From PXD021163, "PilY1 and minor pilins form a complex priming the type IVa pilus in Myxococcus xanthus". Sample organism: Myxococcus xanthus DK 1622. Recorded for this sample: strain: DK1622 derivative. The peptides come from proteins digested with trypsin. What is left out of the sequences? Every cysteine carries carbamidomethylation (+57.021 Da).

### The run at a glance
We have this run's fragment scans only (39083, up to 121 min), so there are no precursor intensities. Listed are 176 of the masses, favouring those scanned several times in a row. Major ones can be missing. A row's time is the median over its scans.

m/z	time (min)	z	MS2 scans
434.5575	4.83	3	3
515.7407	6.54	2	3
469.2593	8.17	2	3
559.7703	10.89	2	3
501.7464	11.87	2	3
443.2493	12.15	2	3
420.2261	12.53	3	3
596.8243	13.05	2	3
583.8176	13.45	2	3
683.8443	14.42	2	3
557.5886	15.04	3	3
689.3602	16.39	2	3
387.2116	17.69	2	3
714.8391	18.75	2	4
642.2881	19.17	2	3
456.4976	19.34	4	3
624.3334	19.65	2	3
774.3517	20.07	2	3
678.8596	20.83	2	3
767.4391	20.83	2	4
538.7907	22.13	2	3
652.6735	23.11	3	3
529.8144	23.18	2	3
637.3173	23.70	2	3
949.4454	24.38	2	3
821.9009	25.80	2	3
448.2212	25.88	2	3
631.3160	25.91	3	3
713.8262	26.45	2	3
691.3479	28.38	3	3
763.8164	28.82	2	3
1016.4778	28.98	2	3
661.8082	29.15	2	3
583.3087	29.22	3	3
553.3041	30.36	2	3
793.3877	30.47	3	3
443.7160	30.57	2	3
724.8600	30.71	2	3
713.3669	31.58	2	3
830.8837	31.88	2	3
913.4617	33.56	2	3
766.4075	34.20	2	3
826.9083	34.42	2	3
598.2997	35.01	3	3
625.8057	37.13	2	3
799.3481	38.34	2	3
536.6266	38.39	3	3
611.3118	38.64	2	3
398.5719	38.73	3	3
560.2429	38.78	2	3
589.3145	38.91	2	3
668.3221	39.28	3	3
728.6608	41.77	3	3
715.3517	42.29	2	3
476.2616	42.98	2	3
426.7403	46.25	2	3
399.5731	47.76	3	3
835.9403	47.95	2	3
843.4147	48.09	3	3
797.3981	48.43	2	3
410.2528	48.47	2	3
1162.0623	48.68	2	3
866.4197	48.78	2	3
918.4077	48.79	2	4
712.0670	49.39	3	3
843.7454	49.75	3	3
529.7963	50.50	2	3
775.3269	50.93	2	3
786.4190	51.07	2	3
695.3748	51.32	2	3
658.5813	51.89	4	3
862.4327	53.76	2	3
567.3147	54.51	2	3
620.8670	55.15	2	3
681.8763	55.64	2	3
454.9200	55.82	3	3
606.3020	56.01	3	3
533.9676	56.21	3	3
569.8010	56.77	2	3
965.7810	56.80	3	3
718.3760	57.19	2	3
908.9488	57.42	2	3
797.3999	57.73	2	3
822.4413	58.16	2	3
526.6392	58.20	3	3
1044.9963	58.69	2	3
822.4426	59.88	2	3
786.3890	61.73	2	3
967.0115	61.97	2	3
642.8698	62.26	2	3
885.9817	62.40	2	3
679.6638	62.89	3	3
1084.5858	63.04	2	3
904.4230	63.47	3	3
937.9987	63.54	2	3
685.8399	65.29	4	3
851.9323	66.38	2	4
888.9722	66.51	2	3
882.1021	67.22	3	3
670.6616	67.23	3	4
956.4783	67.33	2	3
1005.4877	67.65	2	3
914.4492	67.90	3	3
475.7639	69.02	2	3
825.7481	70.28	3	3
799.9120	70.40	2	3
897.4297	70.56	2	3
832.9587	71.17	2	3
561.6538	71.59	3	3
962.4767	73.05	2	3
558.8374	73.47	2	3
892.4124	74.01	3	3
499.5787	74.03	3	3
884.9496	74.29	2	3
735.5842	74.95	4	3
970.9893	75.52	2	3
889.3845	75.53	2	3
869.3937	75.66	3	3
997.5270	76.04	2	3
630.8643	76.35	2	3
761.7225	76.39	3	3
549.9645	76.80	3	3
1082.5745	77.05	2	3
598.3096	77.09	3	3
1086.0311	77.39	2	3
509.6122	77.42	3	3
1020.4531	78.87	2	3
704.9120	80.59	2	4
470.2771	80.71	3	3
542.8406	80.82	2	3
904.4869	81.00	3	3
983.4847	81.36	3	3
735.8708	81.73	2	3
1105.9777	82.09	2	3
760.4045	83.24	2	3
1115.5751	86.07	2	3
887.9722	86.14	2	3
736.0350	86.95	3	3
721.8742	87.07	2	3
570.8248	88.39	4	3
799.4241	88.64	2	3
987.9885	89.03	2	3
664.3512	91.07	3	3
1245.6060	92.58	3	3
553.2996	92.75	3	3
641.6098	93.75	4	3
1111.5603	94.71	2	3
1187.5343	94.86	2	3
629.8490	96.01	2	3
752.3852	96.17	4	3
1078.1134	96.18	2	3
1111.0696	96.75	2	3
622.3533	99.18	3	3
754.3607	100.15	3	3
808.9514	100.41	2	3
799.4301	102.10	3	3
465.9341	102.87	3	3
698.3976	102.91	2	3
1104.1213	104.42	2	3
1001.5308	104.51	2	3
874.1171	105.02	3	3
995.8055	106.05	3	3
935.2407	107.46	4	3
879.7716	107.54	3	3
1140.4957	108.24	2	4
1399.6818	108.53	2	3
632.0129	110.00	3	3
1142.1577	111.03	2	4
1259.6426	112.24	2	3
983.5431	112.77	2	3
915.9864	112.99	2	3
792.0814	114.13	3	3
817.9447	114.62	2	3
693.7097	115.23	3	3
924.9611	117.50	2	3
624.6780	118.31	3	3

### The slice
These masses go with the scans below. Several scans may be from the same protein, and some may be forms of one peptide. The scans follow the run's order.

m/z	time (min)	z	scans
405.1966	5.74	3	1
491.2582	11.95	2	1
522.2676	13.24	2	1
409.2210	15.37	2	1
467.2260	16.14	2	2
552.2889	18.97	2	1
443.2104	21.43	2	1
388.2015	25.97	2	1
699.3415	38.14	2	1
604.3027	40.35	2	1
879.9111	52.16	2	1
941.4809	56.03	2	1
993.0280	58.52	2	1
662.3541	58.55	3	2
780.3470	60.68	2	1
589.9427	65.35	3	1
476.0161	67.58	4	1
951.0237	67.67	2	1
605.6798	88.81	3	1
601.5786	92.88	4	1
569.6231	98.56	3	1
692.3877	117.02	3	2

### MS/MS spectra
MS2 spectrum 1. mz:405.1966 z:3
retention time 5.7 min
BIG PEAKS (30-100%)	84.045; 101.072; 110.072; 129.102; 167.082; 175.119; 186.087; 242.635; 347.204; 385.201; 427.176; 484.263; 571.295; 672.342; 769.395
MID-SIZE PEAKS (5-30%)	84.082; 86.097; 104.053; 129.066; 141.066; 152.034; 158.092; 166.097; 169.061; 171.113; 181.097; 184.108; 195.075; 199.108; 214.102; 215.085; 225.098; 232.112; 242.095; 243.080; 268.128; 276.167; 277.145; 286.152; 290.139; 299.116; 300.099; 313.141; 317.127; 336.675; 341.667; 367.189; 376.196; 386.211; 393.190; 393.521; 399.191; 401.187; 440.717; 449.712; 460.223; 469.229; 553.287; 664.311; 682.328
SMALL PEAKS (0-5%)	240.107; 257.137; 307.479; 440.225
First choice: QMGQPTSHATR [0.99]
Assigned peaks:
ion	m/z
y7++	385.201
y5	571.295
y7	769.395
imm(H)	110.072
internal GQ	186.087
y3	347.204
b4-H2O	427.176
y6	672.342
imm(Q-NH3)	84.045
a1	101.072
y4	484.263
y4++	242.635
y1	175.119
internal PT-CO	171.113
b2-NH3	243.080
b3	317.127
prec-H2O+++	399.191
y8-NH3++	440.717
y5++	286.152
imm(M)	104.053
y6++	336.675
internal PT	199.108
y2	276.167
b2-H2O	242.095
y7-H2O++	376.196
y9-NH3++	469.229
internal PT-H2O	181.097
a2	232.112
internal SH	225.098
y5-H2O++	277.145
y1-NH3	158.092
b3-H2O	299.116
b3-NH3	300.099
y5-H2O	553.287
y8-H2O++	440.225

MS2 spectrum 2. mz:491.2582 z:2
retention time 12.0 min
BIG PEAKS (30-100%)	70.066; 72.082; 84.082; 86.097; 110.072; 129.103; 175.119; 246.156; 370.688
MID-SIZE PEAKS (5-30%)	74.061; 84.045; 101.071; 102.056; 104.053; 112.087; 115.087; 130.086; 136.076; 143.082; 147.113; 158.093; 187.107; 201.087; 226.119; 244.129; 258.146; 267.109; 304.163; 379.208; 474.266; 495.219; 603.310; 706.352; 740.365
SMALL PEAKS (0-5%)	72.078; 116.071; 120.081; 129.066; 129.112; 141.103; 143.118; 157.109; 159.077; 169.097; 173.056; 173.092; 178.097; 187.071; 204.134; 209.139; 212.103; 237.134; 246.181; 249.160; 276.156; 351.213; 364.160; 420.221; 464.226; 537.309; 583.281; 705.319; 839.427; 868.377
First choice: AAVHELDAR [0.50]; alternatively AAVHEIDAR [0.50]
I/L variants: identical fragment masses.
Assigned peaks, taking the likeliest candidate:
ion	m/z
y2	246.156
imm(H)	110.072
imm(V)	72.082
y1	175.119
imm(L/I)	86.097
y6++	370.688
y6	740.365
y5	603.310
b2	143.082
a2	115.087
internal HELD	495.219
imm(E)	102.056
imm(E-H2O)	84.045
imm(R-NH3)	112.087
y1-NH3	158.093
internal HE	267.109
b4	379.208
y4	474.266
y7++	420.221
a4	351.213
internal VH	237.134
internal DA-CO	159.077
internal DA	187.071
imm(R)	129.112
internal VH-CO	209.139
y7	839.427
y1-H2O	157.109

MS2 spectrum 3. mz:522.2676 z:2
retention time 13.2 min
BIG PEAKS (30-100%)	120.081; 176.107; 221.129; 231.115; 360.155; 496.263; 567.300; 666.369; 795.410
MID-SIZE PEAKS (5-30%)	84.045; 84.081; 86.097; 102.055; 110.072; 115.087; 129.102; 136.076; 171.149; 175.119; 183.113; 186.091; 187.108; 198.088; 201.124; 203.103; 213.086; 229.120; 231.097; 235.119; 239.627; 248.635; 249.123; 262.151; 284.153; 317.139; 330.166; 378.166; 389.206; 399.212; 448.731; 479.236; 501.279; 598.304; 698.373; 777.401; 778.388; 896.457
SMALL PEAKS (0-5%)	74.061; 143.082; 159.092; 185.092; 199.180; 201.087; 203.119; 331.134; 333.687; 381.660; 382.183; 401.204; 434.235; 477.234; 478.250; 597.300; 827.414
First choice: FTEVAPHSR [0.99]
Assigned peaks:
ion	m/z
imm(F)	120.081
y4	496.263
y5	567.300
y7	795.410
a2	221.129
y6	666.369
b2-H2O	231.115
b3-H2O	360.155
b2	249.123
y1	175.119
y8	896.457
b3	378.166
y4++	248.635
imm(E)	102.055
y2	262.151
internal EV-CO	201.124
internal TEV	330.166
internal TE	231.097
internal TE-CO	203.103
y7-H2O++	389.206
y4-NH3	479.236
imm(H)	110.072
internal EV	229.120
y4-H2O++	239.627
y5++	284.153
y3	399.212
y8++	448.731
internal TE-H2O	213.086
imm(E-H2O)	84.045
internal PH	235.119
y7-H2O	777.401
y7-NH3	778.388
imm(T)	74.061
b4	477.234
internal TEVA	401.204
y3-NH3	382.183
y6++	333.687
y4-H2O	478.250

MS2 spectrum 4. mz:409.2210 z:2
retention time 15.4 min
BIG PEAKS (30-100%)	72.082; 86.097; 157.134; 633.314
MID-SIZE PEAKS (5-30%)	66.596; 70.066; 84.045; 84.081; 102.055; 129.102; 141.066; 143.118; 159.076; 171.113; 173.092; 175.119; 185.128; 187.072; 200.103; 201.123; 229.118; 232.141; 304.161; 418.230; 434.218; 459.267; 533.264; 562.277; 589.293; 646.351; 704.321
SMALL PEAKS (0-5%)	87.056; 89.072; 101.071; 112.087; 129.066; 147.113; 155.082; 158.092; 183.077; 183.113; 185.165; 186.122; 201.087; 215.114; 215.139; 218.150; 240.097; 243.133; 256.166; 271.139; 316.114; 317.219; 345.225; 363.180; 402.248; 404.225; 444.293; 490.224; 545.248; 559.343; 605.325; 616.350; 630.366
First choice: AIAQAMGR [0.99]
Assigned peaks:
ion	m/z
imm(L/I)	86.097
a2	157.134
y6	633.314
b2	185.128
y1	175.119
y4	434.218
imm(Q-NH3)	84.045
y5	562.277
y2	232.141
internal AQ	200.103
y1-NH3	158.092
y3	363.180
y5-NH3	545.248
internal AQA	271.139
imm(Q)	101.071
y2-NH3	215.114
b3	256.166
imm(R-NH3)	112.087

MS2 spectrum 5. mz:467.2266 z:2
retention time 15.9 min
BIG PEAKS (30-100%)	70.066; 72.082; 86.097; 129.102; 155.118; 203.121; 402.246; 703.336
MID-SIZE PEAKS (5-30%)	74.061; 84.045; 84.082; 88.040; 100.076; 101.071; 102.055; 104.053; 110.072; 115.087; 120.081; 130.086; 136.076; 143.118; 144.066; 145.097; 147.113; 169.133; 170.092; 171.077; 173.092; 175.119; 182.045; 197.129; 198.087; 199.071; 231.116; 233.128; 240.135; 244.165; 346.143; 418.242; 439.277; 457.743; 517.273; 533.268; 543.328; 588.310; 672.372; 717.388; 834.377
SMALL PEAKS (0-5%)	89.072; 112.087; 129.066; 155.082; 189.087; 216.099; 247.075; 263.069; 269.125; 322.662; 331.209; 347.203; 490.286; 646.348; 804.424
First choice: VMDADAGVR [0.99]
Assigned peaks:
ion	m/z
imm(V)	72.082
a2	203.121
y7	703.336
y4	402.246
y1	175.119
imm(M)	104.053
y6	588.310
y8	834.377
b2	231.116
y5	517.273
imm(D)	88.040
b3	346.143
imm(R-NH3)	112.087
y3	331.209
Probably mixed in: QSALDAATR [z=2] - b2 216.099, y3 347.203, y4 418.242, y5 533.268, y6 646.348, y7 717.388, y8 804.424

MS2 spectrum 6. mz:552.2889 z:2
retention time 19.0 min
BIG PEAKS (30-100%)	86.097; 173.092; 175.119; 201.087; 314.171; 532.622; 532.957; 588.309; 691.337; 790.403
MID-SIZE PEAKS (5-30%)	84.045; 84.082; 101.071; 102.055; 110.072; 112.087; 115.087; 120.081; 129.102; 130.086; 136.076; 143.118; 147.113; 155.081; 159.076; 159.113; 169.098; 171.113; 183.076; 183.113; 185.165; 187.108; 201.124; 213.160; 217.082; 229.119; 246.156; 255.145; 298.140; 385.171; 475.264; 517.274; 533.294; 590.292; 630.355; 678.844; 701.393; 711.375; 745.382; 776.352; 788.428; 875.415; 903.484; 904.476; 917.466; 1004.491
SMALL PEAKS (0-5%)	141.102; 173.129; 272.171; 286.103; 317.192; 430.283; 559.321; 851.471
First choice: VSESIASGTPR [0.99]
Assigned peaks:
ion	m/z
imm(L/I)	86.097
y1	175.119
y6	588.309
imm(E)	102.055
y5	517.274
y8	788.428
b2	187.108
b2-H2O	169.098
a2	159.113
imm(E-H2O)	84.045
y10	1004.491
y9	917.466
b3-H2O	298.140
y7	701.393
y2-NH3	255.145
imm(R-NH3)	112.087
b4-H2O	385.171
y2	272.171
Probably mixed in: AELVTDTQAR [z=2] - b2 201.087, y2 246.156, b3 314.171, y4 475.264, y5 590.292, y6 691.337, y7 790.403, y8 903.484

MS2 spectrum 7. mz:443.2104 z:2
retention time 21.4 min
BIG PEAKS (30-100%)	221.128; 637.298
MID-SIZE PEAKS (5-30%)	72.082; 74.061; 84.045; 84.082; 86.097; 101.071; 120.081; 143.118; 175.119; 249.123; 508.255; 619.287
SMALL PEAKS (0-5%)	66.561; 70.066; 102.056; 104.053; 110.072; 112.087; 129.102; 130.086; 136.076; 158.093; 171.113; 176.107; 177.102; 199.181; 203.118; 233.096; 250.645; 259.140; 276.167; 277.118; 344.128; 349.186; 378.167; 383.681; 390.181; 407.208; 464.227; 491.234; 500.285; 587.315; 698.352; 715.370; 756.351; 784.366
First choice: TFETMTR [0.99]
Assigned peaks:
ion	m/z
a2	221.128
y5	637.298
y4	508.255
imm(F)	120.081
b2	249.123
a1	74.061
y1	175.119
y5-H2O	619.287
imm(E-H2O)	84.045
y2-NH3	259.140
y6	784.366
y3	407.208
y2	276.167
internal FE	277.118
y1-NH3	158.093
imm(E)	102.056
imm(M)	104.053
internal TM	233.096
imm(R-NH3)	112.087
y3-NH3	390.181
y6-H2O++	383.681
b3	378.167
y4-NH3	491.234

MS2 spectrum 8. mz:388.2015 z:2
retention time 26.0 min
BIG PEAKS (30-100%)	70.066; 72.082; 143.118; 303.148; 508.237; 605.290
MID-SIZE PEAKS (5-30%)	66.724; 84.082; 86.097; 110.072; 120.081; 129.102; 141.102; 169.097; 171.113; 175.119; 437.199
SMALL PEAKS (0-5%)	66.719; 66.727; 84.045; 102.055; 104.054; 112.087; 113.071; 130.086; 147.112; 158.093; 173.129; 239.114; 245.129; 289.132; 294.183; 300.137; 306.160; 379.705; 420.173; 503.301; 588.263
First choice: AVPAMMR [0.99]
Assigned peaks:
ion	m/z
imm(P)	70.066
a2	143.118
y5++	303.148
y4	508.237
y5	605.290
imm(V)	72.082
y3	437.199
internal PA-CO	141.102
internal PA	169.097
b2	171.113
y1	175.119
internal PAM	300.137
y2	306.160
y5-NH3	588.263
y2-NH3	289.132
imm(M)	104.054
imm(R-NH3)	112.087
y1-NH3	158.093
y3-NH3	420.173

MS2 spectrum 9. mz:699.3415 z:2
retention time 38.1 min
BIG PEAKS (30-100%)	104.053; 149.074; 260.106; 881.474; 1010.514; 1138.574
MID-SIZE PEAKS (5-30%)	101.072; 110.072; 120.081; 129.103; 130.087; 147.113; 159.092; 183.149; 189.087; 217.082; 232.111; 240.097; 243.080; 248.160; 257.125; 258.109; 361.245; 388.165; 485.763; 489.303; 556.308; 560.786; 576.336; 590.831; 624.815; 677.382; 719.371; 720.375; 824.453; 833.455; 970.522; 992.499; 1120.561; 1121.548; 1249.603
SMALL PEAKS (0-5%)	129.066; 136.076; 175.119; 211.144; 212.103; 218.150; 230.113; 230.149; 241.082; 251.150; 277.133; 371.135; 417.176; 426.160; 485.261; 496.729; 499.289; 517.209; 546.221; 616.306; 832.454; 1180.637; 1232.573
First choice: MQQEGFTSQLTK [0.99]
Assigned peaks:
ion	m/z
imm(M)	104.053
b2	260.106
y8	881.474
y9	1010.514
y10	1138.574
y10-NH3	1121.548
b2-NH3	243.080
y6	677.382
y1	147.113
imm(F)	120.081
imm(Q)	101.072
y2	248.160
y5	576.336
y1-H2O	129.103
b3	388.165
y11-H2O++	624.815
internal QE-H2O	240.097
y10-H2O++	560.786
y1-NH3	130.087
y7	824.453
y3	361.245
y10-H2O	1120.561
y11-NH3	1249.603
internal QE	258.109
internal QQ	257.125
a2	232.111
y9-H2O	992.499
internal TS	189.087
y4	489.303
b3-NH3	371.135
internal QE-CO	230.113
y2-H2O	230.149
b4	517.209
Probably mixed in: SEPIHLYGPPSAK [z=2] - b2 217.082, y2 218.150, y5 499.289, y6 556.308, y7 719.371, y8 832.454

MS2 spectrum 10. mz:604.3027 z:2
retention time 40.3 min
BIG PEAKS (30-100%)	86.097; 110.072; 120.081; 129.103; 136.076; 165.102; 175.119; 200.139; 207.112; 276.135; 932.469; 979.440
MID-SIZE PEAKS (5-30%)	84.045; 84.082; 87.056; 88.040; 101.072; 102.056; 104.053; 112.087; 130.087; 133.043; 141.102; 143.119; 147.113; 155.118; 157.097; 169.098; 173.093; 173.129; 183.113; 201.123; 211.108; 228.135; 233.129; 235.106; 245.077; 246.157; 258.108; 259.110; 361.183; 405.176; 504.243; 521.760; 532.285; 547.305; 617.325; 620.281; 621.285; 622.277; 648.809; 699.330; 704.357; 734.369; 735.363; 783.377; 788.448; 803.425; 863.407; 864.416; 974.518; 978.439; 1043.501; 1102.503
First choice: FQEVSLEEAR [0.99]
Assigned peaks:
ion	m/z
imm(F)	120.081
imm(L/I)	86.097
y8	932.469
y1	175.119
b2	276.135
b6	704.357
y7	803.425
imm(E-H2O)	84.045
y2	246.157
imm(Q)	101.072
b3	405.176
b2-NH3	259.110
imm(E)	102.056
y5	617.325
b4	504.243
y9-NH3	1043.501
imm(R-NH3)	112.087
y9-H2O++	521.760

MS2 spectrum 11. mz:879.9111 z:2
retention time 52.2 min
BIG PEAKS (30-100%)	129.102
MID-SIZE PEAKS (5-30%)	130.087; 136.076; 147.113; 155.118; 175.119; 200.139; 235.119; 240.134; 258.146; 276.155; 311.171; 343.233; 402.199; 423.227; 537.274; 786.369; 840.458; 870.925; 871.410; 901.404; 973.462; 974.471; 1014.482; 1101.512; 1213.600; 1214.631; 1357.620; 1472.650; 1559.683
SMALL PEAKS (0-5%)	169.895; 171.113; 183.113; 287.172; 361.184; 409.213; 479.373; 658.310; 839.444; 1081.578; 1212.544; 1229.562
First choice: AKSDGAQSLDFSEFEK [0.99]
Assigned peaks:
ion	m/z
y1-H2O	129.102
b2	200.139
y14	1559.683
y6	786.369
y9	1101.512
y1	147.113
y7	901.404
b4	402.199
prec-NH3++	871.410
y12	1357.620
y8	1014.482
y13	1472.650
y1-NH3	130.087
y2-H2O	258.146
y3	423.227
b10 iso1	974.471
b10	973.462
y2	276.155
y10-NH3	1212.544
y10	1229.562
b2-NH3	183.113
b7	658.310
b3	287.172

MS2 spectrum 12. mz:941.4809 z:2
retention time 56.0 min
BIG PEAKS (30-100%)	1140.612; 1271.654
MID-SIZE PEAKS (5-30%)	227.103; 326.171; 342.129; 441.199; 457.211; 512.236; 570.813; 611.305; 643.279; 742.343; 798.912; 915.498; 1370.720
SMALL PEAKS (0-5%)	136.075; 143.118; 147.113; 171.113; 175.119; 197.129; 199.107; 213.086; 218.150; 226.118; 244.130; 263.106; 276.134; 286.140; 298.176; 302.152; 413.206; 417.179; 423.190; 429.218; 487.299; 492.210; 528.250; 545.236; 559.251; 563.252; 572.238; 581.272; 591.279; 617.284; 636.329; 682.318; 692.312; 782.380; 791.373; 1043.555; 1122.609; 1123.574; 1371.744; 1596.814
First choice: AVDPEVMPQGGTNVGAALR [0.99]
Assigned peaks:
ion	m/z
y12	1140.612
y13	1271.654
internal PEV	326.171
internal PE	227.103
internal DPE	342.129
b6	611.305
b7	742.343
b5	512.236
internal VDPE	441.199
y12++	570.813
y14	1370.720
y10	915.498
internal PEVM	457.211
y16++	798.912
y1	175.119
b2	171.113
y13++	636.329
y5	487.299
internal PE-CO	199.107
y16	1596.814
internal PQ	226.118
y11	1043.555
internal DP	213.086
a2	143.118
b3	286.140
y12-H2O	1122.609

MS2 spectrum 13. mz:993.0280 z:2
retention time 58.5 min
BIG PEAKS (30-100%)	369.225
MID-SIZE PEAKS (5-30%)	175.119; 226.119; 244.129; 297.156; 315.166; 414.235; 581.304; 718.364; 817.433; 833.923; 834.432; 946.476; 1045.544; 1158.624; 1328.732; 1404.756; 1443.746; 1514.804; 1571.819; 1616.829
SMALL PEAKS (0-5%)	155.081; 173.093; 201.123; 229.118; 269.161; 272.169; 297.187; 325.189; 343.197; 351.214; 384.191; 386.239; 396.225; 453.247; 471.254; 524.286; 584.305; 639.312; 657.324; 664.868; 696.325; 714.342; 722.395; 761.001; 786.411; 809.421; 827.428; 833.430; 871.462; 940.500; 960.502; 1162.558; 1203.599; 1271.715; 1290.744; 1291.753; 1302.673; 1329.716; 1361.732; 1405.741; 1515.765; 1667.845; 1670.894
First choice: AATAVGADGIIVEVHPDPPR [0.99]
Assigned peaks:
ion	m/z
y3	369.225
y15	1571.819
y10	1158.624
b17	1616.829
b4-H2O	297.156
b4	315.166
y6	718.364
y5	581.304
y12	1328.732
y13	1443.746
y1	175.119
y9	1045.544
b3-H2O	226.119
y8	946.476
b3	244.129
y7	817.433
b15	1404.756
y14	1514.804
b5	414.235
y16	1670.894
y3-H2O	351.214
b5-H2O	396.225
internal ATAV	343.197
b10	827.428
a5	386.239
b7-H2O	524.286
internal AT	173.093
b6	471.254
b6-H2O	453.247
internal VE	229.118
y12++	664.868
b8-H2O	639.312
internal VE-CO	201.123
b10-H2O	809.421
b9	714.342
b8	657.324
y15++	786.411
b9-H2O	696.325
internal AT-H2O	155.081
y17++	871.462
y2	272.169
b11	940.500
y11	1271.715

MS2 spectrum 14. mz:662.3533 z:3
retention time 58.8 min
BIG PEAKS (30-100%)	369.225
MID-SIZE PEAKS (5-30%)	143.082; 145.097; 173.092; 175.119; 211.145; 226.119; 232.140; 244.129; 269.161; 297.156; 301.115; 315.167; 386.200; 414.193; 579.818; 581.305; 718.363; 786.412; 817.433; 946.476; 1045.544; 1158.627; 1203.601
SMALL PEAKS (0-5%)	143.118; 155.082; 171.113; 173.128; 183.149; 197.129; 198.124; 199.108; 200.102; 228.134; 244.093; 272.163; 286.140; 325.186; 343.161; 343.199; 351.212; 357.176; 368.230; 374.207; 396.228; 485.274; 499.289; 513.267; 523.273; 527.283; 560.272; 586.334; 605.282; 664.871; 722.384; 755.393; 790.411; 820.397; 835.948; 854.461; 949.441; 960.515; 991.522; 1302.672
The same neutral mass as scan 13, in a different charge state and at about the same time. Shared peaks include scan 13's y5, y6, y7, y8, y9, y10, y12++ and y15++.
First choice: AATAVGADGIIVEVHPDPPR [0.99]
Assigned peaks:
ion	m/z
y3	369.225
b4-H2O	297.156
b3-H2O	226.119
y9	1045.544
b3	244.129
y10	1158.627
b4	315.167
y5	581.305
y1	175.119
y6	718.363
y8	946.476
y15++	786.412
internal AT	173.092
b2	143.082
y7	817.433
y10++	579.818
internal AT-CO	145.097
internal GADG	301.115
internal AV	171.113
internal AT-H2O	155.082
internal DGI	286.140
y3-H2O	351.212
b5-H2O	396.228
y16++	835.948
internal AV-CO	143.118
y12++	664.871
internal ATAV	343.199
y13++	722.384
internal AVG	228.134
internal TAV	272.163
internal VGAD	343.161
internal GAD	244.093
y9++	523.273
internal ADGI	357.176

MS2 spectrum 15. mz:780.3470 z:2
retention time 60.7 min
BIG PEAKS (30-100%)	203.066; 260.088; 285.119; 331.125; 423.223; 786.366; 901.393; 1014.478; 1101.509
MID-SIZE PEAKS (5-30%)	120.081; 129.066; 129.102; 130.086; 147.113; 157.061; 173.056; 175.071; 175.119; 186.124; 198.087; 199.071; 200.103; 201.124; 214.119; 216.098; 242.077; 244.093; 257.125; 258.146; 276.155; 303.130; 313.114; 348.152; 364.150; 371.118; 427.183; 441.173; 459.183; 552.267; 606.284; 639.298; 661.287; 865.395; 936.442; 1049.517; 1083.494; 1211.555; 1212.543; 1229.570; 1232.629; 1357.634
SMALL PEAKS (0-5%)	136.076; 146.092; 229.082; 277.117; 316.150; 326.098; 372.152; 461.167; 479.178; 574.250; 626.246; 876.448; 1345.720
Compared with scan 11, the neutral mass is about 199.13 Da lighter. Recurring here: that scan's y2, y3, y6, y7, y8, y9, y10 and y12. Moved by the same mass: scan 11's b4 to 203.066 (b2 here), b7 to 459.183 (b5 here).
First choice: SDGAQSLDFSEFEK [0.99]
Assigned peaks:
ion	m/z
b3	260.088
y9	1101.509
y7	901.393
b4	331.125
y6	786.366
b2	203.066
y8	1014.478
y3	423.223
y5	639.298
y10-NH3	1212.543
a4	303.130
y1	147.113
internal GA	129.066
y10	1229.570
b4-H2O	313.114
y10-H2O++	606.284
y4	552.267
y1-H2O	129.102
y2	276.155
internal GAQ	257.125
a2	175.071
imm(F)	120.081
y2-H2O	258.146
internal AQ	200.103
internal DGA	244.093
b5-H2O	441.173
y10-H2O	1211.555
internal FSE	364.150
internal QS-H2O	198.087
internal QS	216.098
b5	459.183
y1-NH3	130.086
b3-H2O	242.077
y12	1357.634
internal SL	201.124
y9-H2O	1083.494
internal DG	173.056
internal EF	277.117
internal DFSE	479.178
internal DGAQ	372.152
internal SLD	316.150

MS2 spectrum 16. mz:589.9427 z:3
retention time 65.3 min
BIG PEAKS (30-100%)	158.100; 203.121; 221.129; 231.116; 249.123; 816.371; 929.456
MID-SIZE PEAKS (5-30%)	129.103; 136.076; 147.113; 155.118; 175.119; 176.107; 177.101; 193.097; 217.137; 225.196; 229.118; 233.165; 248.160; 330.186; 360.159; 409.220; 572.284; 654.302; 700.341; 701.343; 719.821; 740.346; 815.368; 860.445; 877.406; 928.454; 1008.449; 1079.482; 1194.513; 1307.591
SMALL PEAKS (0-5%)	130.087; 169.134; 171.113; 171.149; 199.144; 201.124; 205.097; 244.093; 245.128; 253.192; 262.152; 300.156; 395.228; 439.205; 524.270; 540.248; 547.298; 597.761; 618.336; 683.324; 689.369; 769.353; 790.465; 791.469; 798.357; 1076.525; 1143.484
First choice: MVVMLDAMHSEEFTK [0.99]
Assigned peaks:
ion	m/z
a2	203.121
b2	231.116
y1-H2O	129.103
y7	877.406
y12++	719.821
y6	740.346
y10	1194.513
y1	147.113
y11++	654.302
y11	1307.591
y2	248.160
y8	1008.449
b3	330.186
internal MLD	360.159
y9	1079.482
y13++	769.353
y1-NH3	130.087
y10++	597.761
y3	395.228
y7++	439.205
internal LDA	300.156
y9++	540.248
y4	524.270

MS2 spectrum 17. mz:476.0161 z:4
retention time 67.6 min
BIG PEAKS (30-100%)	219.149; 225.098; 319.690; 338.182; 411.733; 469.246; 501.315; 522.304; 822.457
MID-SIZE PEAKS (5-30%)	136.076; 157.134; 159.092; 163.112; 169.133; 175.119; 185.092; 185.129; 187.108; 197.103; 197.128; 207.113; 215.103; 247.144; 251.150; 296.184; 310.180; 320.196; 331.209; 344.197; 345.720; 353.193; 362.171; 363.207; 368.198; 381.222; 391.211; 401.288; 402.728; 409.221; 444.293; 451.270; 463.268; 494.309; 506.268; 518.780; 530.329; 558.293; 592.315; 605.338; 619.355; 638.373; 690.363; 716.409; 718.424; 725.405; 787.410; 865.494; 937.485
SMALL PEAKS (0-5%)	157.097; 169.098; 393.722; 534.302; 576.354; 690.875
First choice: ALSHLPVFVDPSHGIGVR [0.99]
Assigned peaks:
ion	m/z
y8++	411.733
y8	822.457
b5	522.304
y5	501.315
y9++	469.246
y6++	319.690
internal VF-CO	219.149
internal SH	225.098
internal LSH	338.182
b7	718.424
y6	638.373
a2	157.134
y11++	592.315
b4	409.221
y7	725.405
y7++	363.207
y9	937.485
y1	175.119
a5	494.309
y10++	518.780
internal PV-CO	169.133
internal VF	247.144
internal PV	197.128
y3	331.209
b6	619.355
internal PS	185.092
internal FVD	362.171
b8	865.494
y8-H2O++	402.728
y4	444.293
b6++	310.180
internal VD	215.103
internal VD-CO	187.108
internal PVF	344.197
internal HL	251.150
internal SH-CO	197.103
b2	185.129
b4-H2O	391.211
a4	381.222
internal PVFVD	558.293
internal LSHL	451.270
internal GV	157.097

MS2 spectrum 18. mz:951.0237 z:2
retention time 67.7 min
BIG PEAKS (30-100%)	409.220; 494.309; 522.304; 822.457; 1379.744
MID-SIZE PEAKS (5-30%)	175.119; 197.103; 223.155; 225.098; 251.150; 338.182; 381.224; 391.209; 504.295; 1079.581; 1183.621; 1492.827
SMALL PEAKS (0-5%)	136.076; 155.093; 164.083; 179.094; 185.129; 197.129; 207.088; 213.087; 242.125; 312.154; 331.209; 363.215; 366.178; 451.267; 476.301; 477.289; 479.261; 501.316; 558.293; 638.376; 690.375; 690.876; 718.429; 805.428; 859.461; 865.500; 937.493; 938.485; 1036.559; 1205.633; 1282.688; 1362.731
The same neutral mass as scan 17, at another charge and at about the same time. Recurring here: that scan's b7, b8, y1, y3, y5, y6, y8 and y9.
First choice: ALSHLPVFVDPSHGIGVR [0.99]
Assigned peaks:
ion	m/z
y13	1379.744
y8	822.457
b5	522.304
b4	409.220
a5	494.309
a4	381.224
b4-H2O	391.209
internal LSH	338.182
internal SH	225.098
y14	1492.827
internal HL	251.150
y11	1183.621
b10	1079.581
internal SH-CO	197.103
b5-H2O	504.295
internal HL-CO	223.155
y1	175.119
y9	937.493
y10	1036.559
y13-NH3	1362.731
y12	1282.688
y3	331.209
y13++ iso1	690.876
b7	718.429
internal PVFVD	558.293
y5	501.316
y8-NH3	805.428
y13++	690.375
internal DP	213.087
internal SH-H2O	207.088
internal VDP	312.154
internal LSHL	451.267
b8	865.500
internal PV	197.129
y6	638.376
b2	185.129

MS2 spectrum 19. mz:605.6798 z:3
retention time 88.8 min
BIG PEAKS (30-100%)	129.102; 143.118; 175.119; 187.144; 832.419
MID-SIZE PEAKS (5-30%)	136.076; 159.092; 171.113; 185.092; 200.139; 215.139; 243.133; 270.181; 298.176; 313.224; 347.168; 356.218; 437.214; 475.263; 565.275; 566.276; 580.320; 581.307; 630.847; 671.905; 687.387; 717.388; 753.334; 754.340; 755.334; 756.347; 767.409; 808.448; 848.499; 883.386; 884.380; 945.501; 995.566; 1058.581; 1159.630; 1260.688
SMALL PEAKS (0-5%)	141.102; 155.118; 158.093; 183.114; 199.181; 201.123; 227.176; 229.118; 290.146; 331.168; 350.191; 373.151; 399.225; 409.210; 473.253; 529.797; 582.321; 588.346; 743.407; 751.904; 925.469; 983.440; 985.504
First choice: AKLELTTLLDELKGDR [0.99]
Assigned peaks:
ion	m/z
y1	175.119
y7	832.419
y8	945.501
b2	200.139
y4	475.263
y6	717.388
y11++	630.847
y12++	687.387
y14++	808.448
y3	347.168
y9	1058.581
y10	1159.630
internal LEL	356.218
y11	1260.688
y10++	580.320
b3	313.224
y13++	751.904
y8++	473.253
b2-NH3	183.114
y5	588.346
y1-NH3	158.093
y9++	529.797
y2	290.146
y6-H2O++	350.191

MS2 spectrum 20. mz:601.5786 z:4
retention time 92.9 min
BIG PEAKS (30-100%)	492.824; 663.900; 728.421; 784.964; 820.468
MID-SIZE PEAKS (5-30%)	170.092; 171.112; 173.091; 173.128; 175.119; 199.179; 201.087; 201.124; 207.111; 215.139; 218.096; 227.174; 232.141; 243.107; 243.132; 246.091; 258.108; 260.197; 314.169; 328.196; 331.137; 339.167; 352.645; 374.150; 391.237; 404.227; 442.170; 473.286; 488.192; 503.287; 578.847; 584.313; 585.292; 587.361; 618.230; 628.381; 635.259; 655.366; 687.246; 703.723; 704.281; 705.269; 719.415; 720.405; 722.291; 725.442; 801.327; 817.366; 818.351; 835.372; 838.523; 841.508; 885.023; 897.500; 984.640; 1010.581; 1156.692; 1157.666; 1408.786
First choice: NMQNFSLLEAVGDLRKPVMLK [0.99]
Assigned peaks:
ion	m/z
y13++	728.421
y12++	663.900
y14++	784.964
y8++	492.824
y11++	628.381
y10++	578.847
internal LE	243.132
y2	260.197
a2	218.096
internal LE-CO	215.139
y13-H2O++	719.415
b6-H2O	704.281
b4	488.192
b7-NH3	818.351
y15++	841.508
b3	374.150
y10	1156.692
b7-H2O	817.366
b6-NH3	705.269
b5	635.259
internal EA	201.087
y8	984.640
b6	722.291
b2	246.091
y3	391.237
internal LEA	314.169
b7	835.372
y16++	885.023
y5	587.361
internal QN	243.107
internal SL	201.124
internal AV	171.112
internal EA-CO	173.091
internal LL-CO	199.179
internal SL-CO	173.128
internal LL	227.174
b5-NH3	618.230

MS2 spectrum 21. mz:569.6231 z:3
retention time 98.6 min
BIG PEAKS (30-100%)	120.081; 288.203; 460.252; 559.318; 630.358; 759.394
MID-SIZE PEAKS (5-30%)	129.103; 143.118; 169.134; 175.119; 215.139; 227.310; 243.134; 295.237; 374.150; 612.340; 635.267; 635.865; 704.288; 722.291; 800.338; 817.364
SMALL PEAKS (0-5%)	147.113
Against scan 20, this peptide measures about 696.44 Da lighter. The peaks in common include that scan's b3, b5 and b6. Shifted by that mass: that scan's y8 to 288.203 (y2 here), y10 to 460.252 (y4 here).
First choice: NMQNFSLLEAVGDLR [0.99]
Assigned peaks:
ion	m/z
y2	288.203
y4	460.252
y6	630.358
y7	759.394
imm(F)	120.081
y5	559.318
y1	175.119
internal LE	243.134
b7-H2O	817.364
internal LE-CO	215.139
b6-H2O	704.288
b3	374.150
b6	722.291
b5	635.267
y6-H2O	612.340

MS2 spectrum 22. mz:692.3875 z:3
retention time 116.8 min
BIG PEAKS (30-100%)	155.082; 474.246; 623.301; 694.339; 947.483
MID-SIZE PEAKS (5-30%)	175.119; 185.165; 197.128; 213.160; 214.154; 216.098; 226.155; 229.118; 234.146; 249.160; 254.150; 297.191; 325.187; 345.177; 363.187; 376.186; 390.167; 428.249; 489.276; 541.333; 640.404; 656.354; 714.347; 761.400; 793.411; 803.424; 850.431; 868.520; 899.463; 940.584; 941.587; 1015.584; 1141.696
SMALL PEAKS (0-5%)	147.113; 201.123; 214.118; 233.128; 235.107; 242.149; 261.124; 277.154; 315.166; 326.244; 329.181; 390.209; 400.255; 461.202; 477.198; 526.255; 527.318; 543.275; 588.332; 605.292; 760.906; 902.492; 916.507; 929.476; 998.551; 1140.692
First choice: LVLTNVIDFLPGVAPYESK [0.99]
Assigned peaks:
ion	m/z
y9	947.483
y5	623.301
y9++	474.246
internal PG	155.082
y6	694.339
a2	185.165
b6	640.404
y8	850.431
internal PGVA	325.187
b2	213.160
internal PGV	254.150
b8	868.520
internal PYE	390.167
y2	234.146
y7	793.411
internal VLTN	428.249
b5	541.333
b9	1015.584
internal ID	229.118
y3	363.187
internal TN	216.098
y3-H2O	345.177
internal IDF	376.186
y5-H2O	605.292
internal APYE	461.202
y9-H2O	929.476
internal TNV	315.166
internal LTN	329.181
internal PY-CO	233.128
internal PY	261.124
internal PYES	477.198
b3	326.244
y1	147.113
b9-NH3	998.551
y4	526.255
internal ID-CO	201.123
internal NV	214.118

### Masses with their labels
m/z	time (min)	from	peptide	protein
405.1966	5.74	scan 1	QMGQPTSHATR	Aha1 domain protein (Q1D8H6)
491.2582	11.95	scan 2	AAVHELDAR (I or L uncertain)	Aha1 domain protein (Q1D8H6)
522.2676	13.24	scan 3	FTEVAPHSR	Aha1 domain protein (Q1D8H6)
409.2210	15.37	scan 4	AIAQAMGR	aroF
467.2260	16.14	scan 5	VMDADAGVR	Uncharacterized protein (Q1CX49)
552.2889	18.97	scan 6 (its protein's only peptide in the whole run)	VSESIASGTPR	Transcriptional regulator, TetR family (Q1D0Y9) (rests on one peptide)
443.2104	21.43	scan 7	TFETMTR	aroF
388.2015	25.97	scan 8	AVPAMMR	aroF
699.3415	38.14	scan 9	MQQEGFTSQLTK	Aha1 domain protein (Q1D8H6)
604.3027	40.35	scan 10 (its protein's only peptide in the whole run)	FQEVSLEEAR	Urea amidolyase-like protein (Q1DC04) (rests on one peptide)
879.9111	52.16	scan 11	AKSDGAQSLDFSEFEK	aroF
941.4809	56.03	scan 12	AVDPEVMPQGGTNVGAALR	batB
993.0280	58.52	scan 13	AATAVGADGIIVEVHPDPPR	aroF
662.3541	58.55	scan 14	AATAVGADGIIVEVHPDPPR	aroF
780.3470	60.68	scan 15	SDGAQSLDFSEFEK	aroF
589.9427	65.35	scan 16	MVVMLDAMHSEEFTK	Aha1 domain protein (Q1D8H6)
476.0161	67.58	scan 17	ALSHLPVFVDPSHGIGVR	aroF
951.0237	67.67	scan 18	ALSHLPVFVDPSHGIGVR	aroF
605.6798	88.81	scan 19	AKLELTTLLDELKGDR	batB
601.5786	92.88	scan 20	NMQNFSLLEAVGDLRKPVMLK	aroF
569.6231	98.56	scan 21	NMQNFSLLEAVGDLR	aroF
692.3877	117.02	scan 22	LVLTNVIDFLPGVAPYESK	Aha1 domain protein (Q1D8H6)

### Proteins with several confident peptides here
- Scans 1, 2, 3, 9, 16 and 22: 6 peptides of Aha1 domain protein (MXAN_2836, Q1D8H6). These scans cover residues 42-50, 72-82, 85-112 and 126-152 of its 158 residues.
- Scans 4, 7, 8, 11, 13, 14, 15, 17, 18, 20 and 21: 9 peptides of Phospho-2-dehydro-3-deoxyheptonate aldolase (aroF, Q1CZH7). These scans cover residues 187-207, 241-247, 260-277, 279-321 and 328-335 of its 341 residues.
- Scans 12 and 19: 2 peptides of BatB protein (batB, Q1D0M3). These scans cover residues 119-134 and 163-181 of its 343 residues.